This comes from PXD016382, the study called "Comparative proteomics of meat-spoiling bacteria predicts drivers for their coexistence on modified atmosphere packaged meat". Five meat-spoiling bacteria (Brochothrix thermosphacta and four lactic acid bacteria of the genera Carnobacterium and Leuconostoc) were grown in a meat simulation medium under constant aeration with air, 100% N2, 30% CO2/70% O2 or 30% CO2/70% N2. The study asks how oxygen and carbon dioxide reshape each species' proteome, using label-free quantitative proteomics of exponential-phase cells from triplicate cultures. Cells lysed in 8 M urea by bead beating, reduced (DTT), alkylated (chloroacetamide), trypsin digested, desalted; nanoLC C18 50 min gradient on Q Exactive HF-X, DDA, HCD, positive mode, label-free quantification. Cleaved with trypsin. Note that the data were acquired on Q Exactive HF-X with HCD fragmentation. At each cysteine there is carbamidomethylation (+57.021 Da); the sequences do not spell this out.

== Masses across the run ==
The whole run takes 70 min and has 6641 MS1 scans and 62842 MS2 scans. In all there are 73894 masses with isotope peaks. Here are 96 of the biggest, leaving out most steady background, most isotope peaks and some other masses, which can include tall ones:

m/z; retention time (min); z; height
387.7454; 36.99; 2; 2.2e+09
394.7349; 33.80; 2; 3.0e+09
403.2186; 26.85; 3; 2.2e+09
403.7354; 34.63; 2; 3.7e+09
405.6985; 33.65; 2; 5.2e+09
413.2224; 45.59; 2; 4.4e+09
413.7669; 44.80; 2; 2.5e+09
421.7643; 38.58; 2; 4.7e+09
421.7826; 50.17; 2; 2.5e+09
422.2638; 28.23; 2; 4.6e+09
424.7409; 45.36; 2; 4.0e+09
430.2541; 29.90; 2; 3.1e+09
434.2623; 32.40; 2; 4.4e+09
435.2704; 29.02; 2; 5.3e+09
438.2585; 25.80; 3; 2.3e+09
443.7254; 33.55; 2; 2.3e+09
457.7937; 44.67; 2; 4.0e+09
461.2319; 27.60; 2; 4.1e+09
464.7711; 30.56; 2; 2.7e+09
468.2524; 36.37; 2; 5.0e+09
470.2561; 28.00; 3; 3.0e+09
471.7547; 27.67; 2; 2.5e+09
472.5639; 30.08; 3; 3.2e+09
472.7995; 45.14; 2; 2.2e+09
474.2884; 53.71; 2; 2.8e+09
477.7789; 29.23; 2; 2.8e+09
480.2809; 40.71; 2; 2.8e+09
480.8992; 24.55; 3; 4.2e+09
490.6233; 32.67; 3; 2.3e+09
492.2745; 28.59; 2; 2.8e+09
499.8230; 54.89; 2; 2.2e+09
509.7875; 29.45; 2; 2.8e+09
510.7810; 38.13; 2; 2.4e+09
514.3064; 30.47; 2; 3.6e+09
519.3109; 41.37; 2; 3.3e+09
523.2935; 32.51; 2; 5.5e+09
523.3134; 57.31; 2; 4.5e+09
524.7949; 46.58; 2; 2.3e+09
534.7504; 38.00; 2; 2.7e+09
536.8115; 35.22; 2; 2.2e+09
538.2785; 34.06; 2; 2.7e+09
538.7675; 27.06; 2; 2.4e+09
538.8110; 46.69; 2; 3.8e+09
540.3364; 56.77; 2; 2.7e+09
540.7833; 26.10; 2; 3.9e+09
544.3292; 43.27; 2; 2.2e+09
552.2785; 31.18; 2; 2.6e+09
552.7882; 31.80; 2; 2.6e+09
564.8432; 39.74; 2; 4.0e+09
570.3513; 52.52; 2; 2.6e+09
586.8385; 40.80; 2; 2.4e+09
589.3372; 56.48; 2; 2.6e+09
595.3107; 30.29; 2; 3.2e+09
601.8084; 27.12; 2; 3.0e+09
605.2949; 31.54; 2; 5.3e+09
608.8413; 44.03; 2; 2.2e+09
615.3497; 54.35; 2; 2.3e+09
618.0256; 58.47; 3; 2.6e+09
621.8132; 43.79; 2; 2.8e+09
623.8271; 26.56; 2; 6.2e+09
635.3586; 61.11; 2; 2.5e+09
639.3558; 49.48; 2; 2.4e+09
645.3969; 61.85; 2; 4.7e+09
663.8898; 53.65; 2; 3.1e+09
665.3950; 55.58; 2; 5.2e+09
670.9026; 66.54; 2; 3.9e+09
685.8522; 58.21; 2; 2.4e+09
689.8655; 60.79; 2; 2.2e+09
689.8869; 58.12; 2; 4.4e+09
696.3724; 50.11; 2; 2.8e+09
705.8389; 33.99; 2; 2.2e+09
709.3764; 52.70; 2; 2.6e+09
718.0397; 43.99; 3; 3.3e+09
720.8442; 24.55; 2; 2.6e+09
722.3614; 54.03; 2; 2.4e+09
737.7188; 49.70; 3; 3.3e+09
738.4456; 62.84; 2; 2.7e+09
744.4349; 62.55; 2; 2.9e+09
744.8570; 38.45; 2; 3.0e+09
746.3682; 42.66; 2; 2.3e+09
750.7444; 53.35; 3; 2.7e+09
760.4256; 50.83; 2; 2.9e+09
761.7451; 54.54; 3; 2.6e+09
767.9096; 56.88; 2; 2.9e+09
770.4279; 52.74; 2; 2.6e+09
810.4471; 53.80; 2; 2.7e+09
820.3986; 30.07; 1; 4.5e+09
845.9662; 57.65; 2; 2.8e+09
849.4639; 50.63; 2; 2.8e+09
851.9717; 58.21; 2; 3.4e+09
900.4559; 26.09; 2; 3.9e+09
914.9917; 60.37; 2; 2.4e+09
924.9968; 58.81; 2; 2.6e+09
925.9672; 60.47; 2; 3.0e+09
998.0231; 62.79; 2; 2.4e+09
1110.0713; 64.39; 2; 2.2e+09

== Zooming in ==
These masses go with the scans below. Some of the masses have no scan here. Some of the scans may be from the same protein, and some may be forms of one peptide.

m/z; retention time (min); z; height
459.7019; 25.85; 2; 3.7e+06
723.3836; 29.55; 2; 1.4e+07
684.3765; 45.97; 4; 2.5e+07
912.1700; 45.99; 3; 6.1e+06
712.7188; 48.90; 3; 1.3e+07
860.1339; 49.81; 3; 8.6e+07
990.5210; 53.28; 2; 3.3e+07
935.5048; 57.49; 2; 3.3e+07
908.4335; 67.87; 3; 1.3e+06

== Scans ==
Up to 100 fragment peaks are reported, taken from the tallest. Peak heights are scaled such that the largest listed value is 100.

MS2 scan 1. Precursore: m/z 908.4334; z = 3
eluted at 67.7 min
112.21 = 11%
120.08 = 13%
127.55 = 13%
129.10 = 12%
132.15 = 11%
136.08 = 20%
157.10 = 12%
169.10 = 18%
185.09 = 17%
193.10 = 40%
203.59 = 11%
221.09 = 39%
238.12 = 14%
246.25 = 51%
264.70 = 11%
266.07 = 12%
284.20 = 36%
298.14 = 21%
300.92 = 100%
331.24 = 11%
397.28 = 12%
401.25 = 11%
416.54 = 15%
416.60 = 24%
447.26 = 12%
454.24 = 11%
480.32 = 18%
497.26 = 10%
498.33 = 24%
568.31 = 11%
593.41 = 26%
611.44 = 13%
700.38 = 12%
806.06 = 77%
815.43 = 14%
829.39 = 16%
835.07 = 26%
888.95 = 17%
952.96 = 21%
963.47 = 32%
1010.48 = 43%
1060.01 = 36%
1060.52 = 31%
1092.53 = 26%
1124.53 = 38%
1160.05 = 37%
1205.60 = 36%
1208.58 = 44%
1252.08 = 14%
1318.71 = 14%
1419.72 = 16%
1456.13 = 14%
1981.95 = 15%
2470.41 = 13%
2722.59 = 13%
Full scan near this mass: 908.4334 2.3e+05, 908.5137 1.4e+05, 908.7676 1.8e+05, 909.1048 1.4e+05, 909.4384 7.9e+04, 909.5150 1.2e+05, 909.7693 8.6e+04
Putative peptide: GYSPAEVDEFLDNVIRDYESYNK
Reliability: 90%
From: Cell cycle protein GpsB (gpsB, A0AAW9JY55)
Assigned peaks: y15^2 = 952.96, y16^2 +D = 1010.48, y17^2 +V = 1060.01, y18^2 +E = 1124.53, y19^2 +A = 1160.05, y20^2 +P = 1208.58, y20^3 = 806.06, y21^2 +S = 1252.08, b2 +GY = 221.09, y1-H2O = 129.10, a2 = 193.10, int PAE = 298.14, Imm-F = 120.08, Imm-Y = 136.08

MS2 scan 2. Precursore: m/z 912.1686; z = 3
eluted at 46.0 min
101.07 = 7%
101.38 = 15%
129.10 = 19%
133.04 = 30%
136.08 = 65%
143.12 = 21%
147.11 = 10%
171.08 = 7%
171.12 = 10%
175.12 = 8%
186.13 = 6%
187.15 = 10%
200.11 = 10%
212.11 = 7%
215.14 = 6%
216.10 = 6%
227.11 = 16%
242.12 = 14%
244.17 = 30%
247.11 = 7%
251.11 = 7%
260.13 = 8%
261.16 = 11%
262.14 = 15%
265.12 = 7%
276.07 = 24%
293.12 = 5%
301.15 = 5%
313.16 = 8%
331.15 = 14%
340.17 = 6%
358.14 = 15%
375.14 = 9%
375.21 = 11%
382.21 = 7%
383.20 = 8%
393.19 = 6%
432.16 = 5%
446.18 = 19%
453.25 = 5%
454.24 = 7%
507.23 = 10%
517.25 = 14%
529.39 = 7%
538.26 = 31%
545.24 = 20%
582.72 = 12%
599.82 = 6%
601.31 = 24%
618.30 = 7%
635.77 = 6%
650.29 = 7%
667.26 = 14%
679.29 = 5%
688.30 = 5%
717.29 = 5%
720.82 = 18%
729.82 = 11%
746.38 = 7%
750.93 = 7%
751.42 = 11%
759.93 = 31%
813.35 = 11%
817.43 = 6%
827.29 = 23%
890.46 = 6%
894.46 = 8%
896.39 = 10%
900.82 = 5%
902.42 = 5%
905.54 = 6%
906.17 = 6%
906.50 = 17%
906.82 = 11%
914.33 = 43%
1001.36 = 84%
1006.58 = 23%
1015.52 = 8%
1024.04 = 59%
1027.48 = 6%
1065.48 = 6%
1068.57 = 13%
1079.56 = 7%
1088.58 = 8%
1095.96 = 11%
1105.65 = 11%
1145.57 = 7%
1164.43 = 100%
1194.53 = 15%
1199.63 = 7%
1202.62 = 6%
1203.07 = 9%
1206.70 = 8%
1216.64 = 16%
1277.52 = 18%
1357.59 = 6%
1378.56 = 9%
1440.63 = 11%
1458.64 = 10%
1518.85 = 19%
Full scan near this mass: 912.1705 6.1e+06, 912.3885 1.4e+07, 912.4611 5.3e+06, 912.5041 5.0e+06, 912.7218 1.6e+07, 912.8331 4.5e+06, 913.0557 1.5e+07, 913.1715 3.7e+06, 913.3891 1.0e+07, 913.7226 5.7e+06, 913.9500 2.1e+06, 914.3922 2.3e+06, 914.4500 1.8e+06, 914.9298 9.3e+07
Putative peptide: QATVAKPAYSAQPNTTVTNFDILKR
Reliability: 90%
From: Cell cycle protein GpsB (gpsB, A0AAW9JY55)
Assigned peaks: y1 +R = 175.12, y4 +ILK = 529.39, y7 +NFD = 905.54, y8 +T = 1006.58, y9 +V = 1105.65, y10 +T = 1206.70, y13 +PNT = 1518.85, y13^2 = 759.93, y19^2 = 1068.57, b2 +QA = 200.11, b3 +T = 301.15, b12 = 1216.64, y13-H2O^2 = 750.93, y13-NH3^2 = 751.42, b4-H2O = 382.21, b4-NH3 = 383.20, b5-H2O = 453.25, b5-NH3 = 454.24, b12-NH3 = 1199.63, b12-H2O^2 = 599.82, a1 = 101.07, precursor-NH3^3 = 906.50, int PNT = 313.16, int QPN = 340.17, Imm-Y = 136.08
Further peaks fit a co-eluting peptide: GLCDVGDGKYEYTIYSSCCNMDK (3+, m/z 912.39): y1 = 147.11, b2 = 171.12, y2 = 262.14, b3 = 331.15, y3 = 393.19, b4 = 446.18, y4 = 507.23, b5 = 545.24, y5 = 667.26, y6 = 827.29, y7 = 914.33, y8 = 1001.36, b10 = 1065.48, y9 = 1164.43, b11 = 1194.53, y10 = 1277.52, b12 = 1357.59, y11 = 1378.56, b13 = 1458.64

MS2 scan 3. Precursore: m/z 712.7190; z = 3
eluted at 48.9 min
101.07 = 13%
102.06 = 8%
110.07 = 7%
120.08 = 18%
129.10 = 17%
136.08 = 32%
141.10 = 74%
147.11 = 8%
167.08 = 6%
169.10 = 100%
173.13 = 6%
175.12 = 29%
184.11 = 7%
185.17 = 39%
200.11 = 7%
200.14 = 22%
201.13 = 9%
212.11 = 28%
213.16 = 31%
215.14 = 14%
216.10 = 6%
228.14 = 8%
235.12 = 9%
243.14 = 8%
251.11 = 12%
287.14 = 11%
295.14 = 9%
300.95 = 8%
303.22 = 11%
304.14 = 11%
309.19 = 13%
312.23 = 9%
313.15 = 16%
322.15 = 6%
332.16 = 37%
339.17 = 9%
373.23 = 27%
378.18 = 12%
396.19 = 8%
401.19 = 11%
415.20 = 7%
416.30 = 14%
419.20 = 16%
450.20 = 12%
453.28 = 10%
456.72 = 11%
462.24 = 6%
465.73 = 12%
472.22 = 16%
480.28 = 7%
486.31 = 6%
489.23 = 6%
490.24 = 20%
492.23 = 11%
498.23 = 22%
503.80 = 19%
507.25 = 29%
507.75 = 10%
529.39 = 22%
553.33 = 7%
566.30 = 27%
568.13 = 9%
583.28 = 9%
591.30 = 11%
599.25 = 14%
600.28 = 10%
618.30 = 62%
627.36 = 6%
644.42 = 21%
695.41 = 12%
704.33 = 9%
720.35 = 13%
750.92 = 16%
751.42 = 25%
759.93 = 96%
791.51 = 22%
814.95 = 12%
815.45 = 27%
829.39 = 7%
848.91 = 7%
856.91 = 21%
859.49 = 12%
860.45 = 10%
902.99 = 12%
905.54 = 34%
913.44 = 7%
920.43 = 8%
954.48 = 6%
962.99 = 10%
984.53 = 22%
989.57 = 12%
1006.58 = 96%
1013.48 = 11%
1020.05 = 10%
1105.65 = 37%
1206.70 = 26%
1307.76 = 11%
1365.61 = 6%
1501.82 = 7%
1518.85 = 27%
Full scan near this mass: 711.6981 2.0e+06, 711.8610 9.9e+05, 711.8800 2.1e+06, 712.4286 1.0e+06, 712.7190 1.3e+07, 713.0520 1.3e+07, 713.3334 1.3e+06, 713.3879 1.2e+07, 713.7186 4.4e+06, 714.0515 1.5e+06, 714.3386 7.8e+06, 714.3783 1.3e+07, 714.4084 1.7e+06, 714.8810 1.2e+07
Relative to scan 2, the neutral mass is about 598.35 Da lighter. Shared peaks include scan 2's y1, y4, y7, y8, y9, y10, y13 and y13^2. Shifted by that mass: that scan's b12 to 618.30 (b6 here).
Putative peptide: PAYSAQPNTTVTNFDILKR
Reliability: 99%
From: Cell cycle protein GpsB (gpsB, A0AAW9JY55)
Assigned peaks: y1 +R = 175.12, y2 +K = 303.22, y3 +L = 416.30, y4 +I = 529.39, y5 +D = 644.42, y7 +NF = 905.54, y8 +T = 1006.58, y8^2 = 503.80, y9 +V = 1105.65, y9^2 = 553.33, y10 +T = 1206.70, y11 +T = 1307.76, y13 +PN = 1518.85, y13^2 = 759.93, y15^2 +AQ = 859.49, y16^2 +S = 902.99, y17^2 +Y = 984.53, y18^2 +A = 1020.05, b2 +PA = 169.10, b3 +Y = 332.16, b4 +S = 419.20, b5 +A = 490.24, b6 +Q = 618.30, b8 +PN = 829.39, y3-NH3^2 = 200.14, y13-NH3 = 1501.82, y13-H2O^2 = 750.92, y13-NH3^2 = 751.42, y14-H2O^2 = 814.95, y14-NH3^2 = 815.45, b4-H2O = 401.19, b5-H2O = 472.22, b6-H2O = 600.28, b10-H2O = 1013.48, a2 = 141.10, a5 = 462.24, int TV-CO = 173.13, int PN-CO = 184.11, int AQ = 200.11, int TV = 201.13, int PN = 212.11, int NT = 216.10, int YS = 251.11, int SAQ = 287.14, int PNT-H2O = 295.14, int AYS-H2O = 304.14, int PNT = 313.15, int AYS = 322.15, int YSAQ = 450.20, Imm-Q = 101.07, Imm-F = 120.08, Imm-Y = 136.08

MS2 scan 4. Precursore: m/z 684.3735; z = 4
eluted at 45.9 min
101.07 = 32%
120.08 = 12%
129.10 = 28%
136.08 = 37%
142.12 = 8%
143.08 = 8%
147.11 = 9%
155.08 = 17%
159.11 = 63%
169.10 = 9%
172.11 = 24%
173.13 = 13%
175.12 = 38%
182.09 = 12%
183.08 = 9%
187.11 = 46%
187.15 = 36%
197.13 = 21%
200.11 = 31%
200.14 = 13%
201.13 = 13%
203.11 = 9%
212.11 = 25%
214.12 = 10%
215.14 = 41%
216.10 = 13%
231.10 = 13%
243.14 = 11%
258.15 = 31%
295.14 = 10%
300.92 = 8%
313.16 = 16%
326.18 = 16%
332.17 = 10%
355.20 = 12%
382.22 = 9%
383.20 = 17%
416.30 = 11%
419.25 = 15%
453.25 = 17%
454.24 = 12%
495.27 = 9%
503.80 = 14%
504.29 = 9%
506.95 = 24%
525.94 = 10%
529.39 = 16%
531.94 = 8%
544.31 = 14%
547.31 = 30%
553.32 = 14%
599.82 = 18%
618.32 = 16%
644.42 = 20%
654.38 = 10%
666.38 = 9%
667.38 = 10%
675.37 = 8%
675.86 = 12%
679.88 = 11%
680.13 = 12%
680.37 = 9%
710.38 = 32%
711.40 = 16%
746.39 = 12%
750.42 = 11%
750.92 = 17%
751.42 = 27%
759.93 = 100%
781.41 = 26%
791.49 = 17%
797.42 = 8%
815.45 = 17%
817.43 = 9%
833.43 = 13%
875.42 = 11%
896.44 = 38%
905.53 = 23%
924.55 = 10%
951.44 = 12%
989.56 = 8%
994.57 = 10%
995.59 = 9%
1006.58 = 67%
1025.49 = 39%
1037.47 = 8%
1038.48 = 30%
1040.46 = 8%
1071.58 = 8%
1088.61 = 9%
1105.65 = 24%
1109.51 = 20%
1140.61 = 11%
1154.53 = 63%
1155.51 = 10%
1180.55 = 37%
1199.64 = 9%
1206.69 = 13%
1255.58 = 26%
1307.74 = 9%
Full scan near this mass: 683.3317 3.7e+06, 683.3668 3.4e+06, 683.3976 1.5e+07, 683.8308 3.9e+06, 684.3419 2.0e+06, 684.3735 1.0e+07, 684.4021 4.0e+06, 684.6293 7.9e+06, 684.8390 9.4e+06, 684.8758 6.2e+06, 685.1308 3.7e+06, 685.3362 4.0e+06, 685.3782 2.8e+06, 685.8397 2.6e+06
The same neutral mass as scan 2, in a different charge state and at about the same time. Shared peaks include scan 2's b2, y1, y4, y7, y8, y9, y10 and y13^2.
Putative peptide: QATVAKPAYSAQPNTTVTNFDILKR
Reliability: 90%
From: Cell cycle protein GpsB (gpsB, A0AAW9JY55)
Assigned peaks: y1 +R = 175.12, y3 +LK = 416.30, y4 +I = 529.39, y5 +D = 644.42, y6 +F = 791.49, y7 +N = 905.53, y8 +T = 1006.58, y8^2 = 503.80, y9 +V = 1105.65, y9^2 = 553.32, y10 +T = 1206.69, y11 +T = 1307.74, y11^2 = 654.38, y12^2 +N = 711.40, y13^2 +P = 759.93, y13^3 = 506.95, y18^3 = 680.37, b2 +QA = 200.11, y3-NH3^2 = 200.14, y8-NH3 = 989.56, y13-H2O^2 = 750.92, y13-NH3^2 = 751.42, y14-NH3^2 = 815.45, b2-H2O = 182.09, b2-NH3 = 183.08, b4-H2O = 382.22, b4-NH3 = 383.20, b5-H2O = 453.25, b5-NH3 = 454.24, b8-NH3 = 750.42, b12-H2O^2 = 599.82, a1 = 101.07, a2 = 172.11, precursor-H2O^4 = 679.88, precursor-NH3^4 = 680.13, int PNT-H2O = 295.14, int PNT = 313.16, int PAY = 332.17, Imm-F = 120.08, Imm-Y = 136.08
Further peaks fit a co-eluting peptide: ITEEDAYQMIR (2+, m/z 684.83): b2 = 215.14, y3 = 419.25, y4 = 547.31, y5 = 710.38, y6 = 781.41, y7 = 896.44, y8 = 1025.49, y9 = 1154.53, y10 = 1255.58

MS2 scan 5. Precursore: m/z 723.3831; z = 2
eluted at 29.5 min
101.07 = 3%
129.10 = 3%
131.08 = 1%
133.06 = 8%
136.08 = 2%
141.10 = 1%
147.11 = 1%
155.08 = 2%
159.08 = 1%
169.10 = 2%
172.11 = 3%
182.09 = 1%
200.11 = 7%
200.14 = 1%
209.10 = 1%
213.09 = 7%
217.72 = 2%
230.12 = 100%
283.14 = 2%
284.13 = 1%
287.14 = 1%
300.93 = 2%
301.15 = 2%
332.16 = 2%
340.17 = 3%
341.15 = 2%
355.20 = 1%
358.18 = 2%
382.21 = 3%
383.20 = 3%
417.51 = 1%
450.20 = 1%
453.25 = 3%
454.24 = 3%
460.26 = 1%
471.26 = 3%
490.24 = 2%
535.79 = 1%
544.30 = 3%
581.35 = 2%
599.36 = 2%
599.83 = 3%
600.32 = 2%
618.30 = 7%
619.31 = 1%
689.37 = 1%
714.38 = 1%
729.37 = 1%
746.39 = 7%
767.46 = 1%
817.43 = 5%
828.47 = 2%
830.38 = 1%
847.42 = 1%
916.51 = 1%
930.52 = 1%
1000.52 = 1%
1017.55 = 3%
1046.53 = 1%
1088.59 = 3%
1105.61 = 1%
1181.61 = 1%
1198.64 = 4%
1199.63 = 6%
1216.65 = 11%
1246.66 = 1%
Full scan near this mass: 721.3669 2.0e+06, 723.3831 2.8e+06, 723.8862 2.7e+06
Compared with scan 2, the neutral mass is about 1288.73 Da lighter. Shared peaks include that scan's b2, b3 and b12. Shifted by that mass: scan 2's y13 to 230.12 (y2 here).
Putative peptide: QATVAKPAYSAQPN
Reliability: 99%
From: Cell cycle protein GpsB (gpsB, A0AAW9JY55)
Assigned peaks: y1 +N = 133.06, y2 +P = 230.12, y3 +Q = 358.18, y8 = 847.42, y12 = 1246.66, b2 +QA = 200.11, b3 +T = 301.15, b5 +VA = 471.26, b6 +K = 599.36, b8 +PA = 767.46, b9 +Y = 930.52, b10 +S = 1017.55, b11 +A = 1088.59, b12 +Q = 1216.65, y2-NH3 = 213.09, y3-H2O = 340.17, y3-NH3 = 341.15, y8-NH3 = 830.38, b2-H2O = 182.09, b3-H2O = 283.14, b3-NH3 = 284.13, b4-H2O = 382.21, b4-NH3 = 383.20, b5-H2O = 453.25, b5-NH3 = 454.24, b6-H2O = 581.35, b10-NH3 = 1000.52, b11-H2O^2 = 535.79, b12-H2O = 1198.64, b12-NH3 = 1199.63, b12-H2O^2 = 599.83, b12-NH3^2 = 600.32, a1 = 101.07, a2 = 172.11, precursor-H2O^2 = 714.38, int SA-CO = 131.08, int PA-CO = 141.10, int SA = 159.08, int PA = 169.10, int AK = 200.14, int SAQ = 287.14, int PAY = 332.16, int YSAQ = 450.20, int KPAY = 460.26, int PAYSA = 490.24, int PAYSAQ = 618.30, Imm-Y = 136.08

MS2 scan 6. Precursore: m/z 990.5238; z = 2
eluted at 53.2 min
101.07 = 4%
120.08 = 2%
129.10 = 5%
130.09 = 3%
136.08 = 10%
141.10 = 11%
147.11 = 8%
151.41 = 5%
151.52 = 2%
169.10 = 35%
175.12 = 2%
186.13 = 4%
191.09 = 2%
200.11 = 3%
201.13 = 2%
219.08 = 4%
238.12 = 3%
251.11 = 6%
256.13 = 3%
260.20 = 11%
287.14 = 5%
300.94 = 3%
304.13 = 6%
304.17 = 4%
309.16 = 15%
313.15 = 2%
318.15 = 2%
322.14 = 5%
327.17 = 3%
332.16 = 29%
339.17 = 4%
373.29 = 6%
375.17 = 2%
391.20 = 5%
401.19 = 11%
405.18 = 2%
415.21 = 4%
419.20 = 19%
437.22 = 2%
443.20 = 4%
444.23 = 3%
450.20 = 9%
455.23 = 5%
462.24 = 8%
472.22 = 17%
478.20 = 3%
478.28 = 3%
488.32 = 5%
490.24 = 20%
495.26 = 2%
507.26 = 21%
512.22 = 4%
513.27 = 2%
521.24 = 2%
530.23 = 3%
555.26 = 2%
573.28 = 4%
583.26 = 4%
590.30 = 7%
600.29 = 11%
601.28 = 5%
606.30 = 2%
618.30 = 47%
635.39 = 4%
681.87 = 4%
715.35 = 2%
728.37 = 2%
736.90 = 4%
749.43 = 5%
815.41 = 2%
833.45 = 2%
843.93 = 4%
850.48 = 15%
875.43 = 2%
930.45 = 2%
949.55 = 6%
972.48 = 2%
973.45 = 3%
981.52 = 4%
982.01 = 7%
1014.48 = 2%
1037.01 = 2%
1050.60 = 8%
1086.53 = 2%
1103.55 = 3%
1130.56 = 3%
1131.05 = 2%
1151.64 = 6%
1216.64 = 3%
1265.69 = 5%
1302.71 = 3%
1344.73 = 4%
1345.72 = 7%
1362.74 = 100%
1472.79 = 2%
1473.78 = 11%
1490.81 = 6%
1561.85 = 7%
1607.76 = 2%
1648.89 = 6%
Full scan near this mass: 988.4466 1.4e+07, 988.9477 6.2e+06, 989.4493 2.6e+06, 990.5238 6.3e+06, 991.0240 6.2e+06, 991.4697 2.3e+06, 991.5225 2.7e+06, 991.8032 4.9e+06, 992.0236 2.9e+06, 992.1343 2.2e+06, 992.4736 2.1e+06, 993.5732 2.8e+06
Compared with scan 3, the neutral mass is about 156.10 Da lighter. The peaks in common include that scan's b2, b3, b4, b5 and b6. Shifted by that mass: scan 3's y2 to 147.11 (y1 here), y3 to 260.20 (y2 here), y4 to 373.29 (y3 here), y5 to 488.32 (y4 here), y7 to 749.43 (y6 here).
Putative peptide: PAYSAQPNTTVTNFDILK
Reliability: 99%
From: Cell cycle protein GpsB (gpsB, A0AAW9JY55)
Assigned peaks: y1 +K = 147.11, y2 +L = 260.20, y3 +I = 373.29, y4 +D = 488.32, y5 +F = 635.39, y6 +N = 749.43, y7 +T = 850.48, y8 +V = 949.55, y9 +T = 1050.60, y10 +T = 1151.64, y11 +N = 1265.69, y12 +P = 1362.74, y12^2 = 681.87, y13 +Q = 1490.81, y14 +A = 1561.85, y15 +S = 1648.89, b2 +PA = 169.10, b3 +Y = 332.16, b4 +S = 419.20, b5 +A = 490.24, b6 +Q = 618.30, b7 +P = 715.35, b9 +NT = 930.45, b11 +TV = 1130.56, b15 = 1607.76, y1-H2O = 129.10, y1-NH3 = 130.09, y7-NH3 = 833.45, y12-H2O = 1344.73, y12-NH3 = 1345.72, y13-H2O = 1472.79, y13-NH3 = 1473.78, y13-H2O^2 = 736.90, b4-H2O = 401.19, b5-H2O = 472.22, b6-H2O = 600.29, b6-NH3 = 601.28, a2 = 141.10, a3 = 304.17, a4 = 391.20, a5 = 462.24, a6 = 590.30, precursor-H2O^2 = 981.52, precursor-NH3^2 = 982.01, int AQ = 200.11, int TV = 201.13, int YS = 251.11, int SAQ = 287.14, int AYS-H2O = 304.13, int PNT = 313.15, int AYS = 322.14, int YSAQ = 450.20, int TNFD = 478.20, int PNTTV = 513.27, Imm-Q = 101.07, Imm-F = 120.08, Imm-Y = 136.08

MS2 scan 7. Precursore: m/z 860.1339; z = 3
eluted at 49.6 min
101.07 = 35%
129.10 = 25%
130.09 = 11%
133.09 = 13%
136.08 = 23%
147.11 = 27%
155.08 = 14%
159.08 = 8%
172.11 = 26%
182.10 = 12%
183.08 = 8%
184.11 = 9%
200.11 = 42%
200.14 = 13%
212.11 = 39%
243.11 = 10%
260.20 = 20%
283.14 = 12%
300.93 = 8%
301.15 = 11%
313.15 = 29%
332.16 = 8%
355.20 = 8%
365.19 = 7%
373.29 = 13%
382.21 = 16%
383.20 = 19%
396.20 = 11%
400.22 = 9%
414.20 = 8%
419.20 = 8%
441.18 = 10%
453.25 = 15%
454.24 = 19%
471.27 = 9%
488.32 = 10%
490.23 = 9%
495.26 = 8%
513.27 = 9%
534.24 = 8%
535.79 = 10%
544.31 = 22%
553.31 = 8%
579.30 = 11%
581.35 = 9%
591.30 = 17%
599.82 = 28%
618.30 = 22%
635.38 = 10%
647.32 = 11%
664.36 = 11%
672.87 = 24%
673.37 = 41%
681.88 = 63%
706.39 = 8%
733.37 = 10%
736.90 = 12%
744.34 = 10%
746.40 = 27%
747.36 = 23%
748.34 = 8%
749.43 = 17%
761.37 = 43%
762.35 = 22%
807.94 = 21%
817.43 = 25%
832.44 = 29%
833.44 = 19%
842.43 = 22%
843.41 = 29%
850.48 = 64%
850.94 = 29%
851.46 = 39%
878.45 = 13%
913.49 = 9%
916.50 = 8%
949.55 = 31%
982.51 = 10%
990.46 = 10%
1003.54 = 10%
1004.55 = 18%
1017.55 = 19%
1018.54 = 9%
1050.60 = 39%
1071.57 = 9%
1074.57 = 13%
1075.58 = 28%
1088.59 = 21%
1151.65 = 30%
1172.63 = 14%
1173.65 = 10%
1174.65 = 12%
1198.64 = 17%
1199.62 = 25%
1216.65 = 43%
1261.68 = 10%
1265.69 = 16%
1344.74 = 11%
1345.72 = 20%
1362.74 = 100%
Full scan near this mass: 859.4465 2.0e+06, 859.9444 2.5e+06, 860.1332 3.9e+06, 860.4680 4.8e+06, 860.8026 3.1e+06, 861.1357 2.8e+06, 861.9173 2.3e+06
Compared with scan 4, this peptide measures about 156.09 Da lighter. Recurring here: scan 4's b2. Shifted by that mass: scan 4's y7 to 749.43 (y6 here), y8 to 850.48 (y7 here), y9 to 949.55 (y8 here), y10 to 1050.60 (y9 here), y11 to 1151.65 (y10 here).
Putative peptide: QATVAKPAYSAQPNTTVTNFDILK
Reliability: 99%
From: Cell cycle protein GpsB (gpsB, A0AAW9JY55)
Assigned peaks: y1 +K = 147.11, y2 +L = 260.20, y3 +I = 373.29, y4 +D = 488.32, y5 +F = 635.38, y6 +N = 749.43, y7 +T = 850.48, y8 +V = 949.55, y9 +T = 1050.60, y10 +T = 1151.65, y11 +N = 1265.69, y12 +P = 1362.74, y12^2 = 681.88, b2 +QA = 200.11, b3 +T = 301.15, b4 +V = 400.22, b5 +A = 471.27, b10 = 1017.55, b11 +A = 1088.59, b12 +Q = 1216.65, y1-H2O = 129.10, y1-NH3 = 130.09, y12-H2O = 1344.74, y12-NH3 = 1345.72, y12-H2O^2 = 672.87, y13-H2O^2 = 736.90, b2-H2O = 182.10, b2-NH3 = 183.08, b3-H2O = 283.14, b4-H2O = 382.21, b4-NH3 = 383.20, b5-H2O = 453.25, b5-NH3 = 454.24, b6-H2O = 581.35, b9-NH3 = 913.49, b11-NH3 = 1071.57, b11-H2O^2 = 535.79, b12-H2O = 1198.64, b12-NH3 = 1199.62, b12-H2O^2 = 599.82, a1 = 101.07, a2 = 172.11, int SA = 159.08, int PN-CO = 184.11, int AK = 200.14, int PN = 212.11, int PNT = 313.15, int PAY = 332.16, int PNTT = 414.20, int PAYS = 419.20, int NFDI = 490.23, int PNTTV = 513.27, Imm-Y = 136.08

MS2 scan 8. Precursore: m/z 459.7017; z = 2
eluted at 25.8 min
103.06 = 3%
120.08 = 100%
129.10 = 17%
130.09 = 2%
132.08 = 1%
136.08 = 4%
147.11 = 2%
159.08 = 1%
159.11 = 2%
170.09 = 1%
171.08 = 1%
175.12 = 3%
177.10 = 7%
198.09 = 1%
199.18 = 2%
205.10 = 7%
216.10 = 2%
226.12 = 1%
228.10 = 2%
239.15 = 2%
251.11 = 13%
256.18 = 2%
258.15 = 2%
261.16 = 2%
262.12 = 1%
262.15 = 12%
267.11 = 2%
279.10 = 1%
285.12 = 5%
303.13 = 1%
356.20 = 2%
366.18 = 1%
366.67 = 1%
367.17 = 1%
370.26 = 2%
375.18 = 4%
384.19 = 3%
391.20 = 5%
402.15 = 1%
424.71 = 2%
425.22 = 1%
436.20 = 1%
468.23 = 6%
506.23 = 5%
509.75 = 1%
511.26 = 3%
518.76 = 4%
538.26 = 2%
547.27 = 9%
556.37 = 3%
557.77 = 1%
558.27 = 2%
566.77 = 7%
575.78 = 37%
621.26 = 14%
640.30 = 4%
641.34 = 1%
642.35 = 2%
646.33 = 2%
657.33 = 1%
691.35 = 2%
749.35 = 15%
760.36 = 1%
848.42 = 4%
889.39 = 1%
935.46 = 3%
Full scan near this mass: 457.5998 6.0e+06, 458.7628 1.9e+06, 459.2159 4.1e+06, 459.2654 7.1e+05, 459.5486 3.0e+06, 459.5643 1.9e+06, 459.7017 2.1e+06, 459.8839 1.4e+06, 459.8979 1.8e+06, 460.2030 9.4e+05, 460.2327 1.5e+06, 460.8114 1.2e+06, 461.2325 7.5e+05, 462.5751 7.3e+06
Putative peptide: DYESYNK
Reliability: 90%
From: Cell cycle protein GpsB (gpsB, A0AAW9JY55)
Assigned peaks: y1 +K = 147.11, y2 +N = 261.16, y4 +SY = 511.26, y5 +E = 640.30, b2 +DY = 279.10, y1-H2O = 129.10, y1-NH3 = 130.09, a2 = 251.11, Imm-Y = 136.08

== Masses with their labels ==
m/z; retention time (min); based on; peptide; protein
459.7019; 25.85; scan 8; DYESYNK; gpsB
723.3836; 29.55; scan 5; QATVAKPAYSAQPN; gpsB
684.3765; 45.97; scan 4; QATVAKPAYSAQPNTTVTNFDILKR; gpsB
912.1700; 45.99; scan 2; QATVAKPAYSAQPNTTVTNFDILKR; gpsB
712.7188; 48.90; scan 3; PAYSAQPNTTVTNFDILKR; gpsB
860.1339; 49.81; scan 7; QATVAKPAYSAQPNTTVTNFDILK; gpsB
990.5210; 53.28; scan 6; PAYSAQPNTTVTNFDILK; gpsB
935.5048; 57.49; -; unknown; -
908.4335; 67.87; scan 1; GYSPAEVDEFLDNVIRDYESYNK; gpsB

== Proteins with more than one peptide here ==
- Scans 1, 2, 3, 4, 5, 6, 7 and 8: 7 peptides of Cell cycle protein GpsB (gpsB, A0AAW9JY55). These scans cover residues 22-44 and 66-90 of its 109 residues.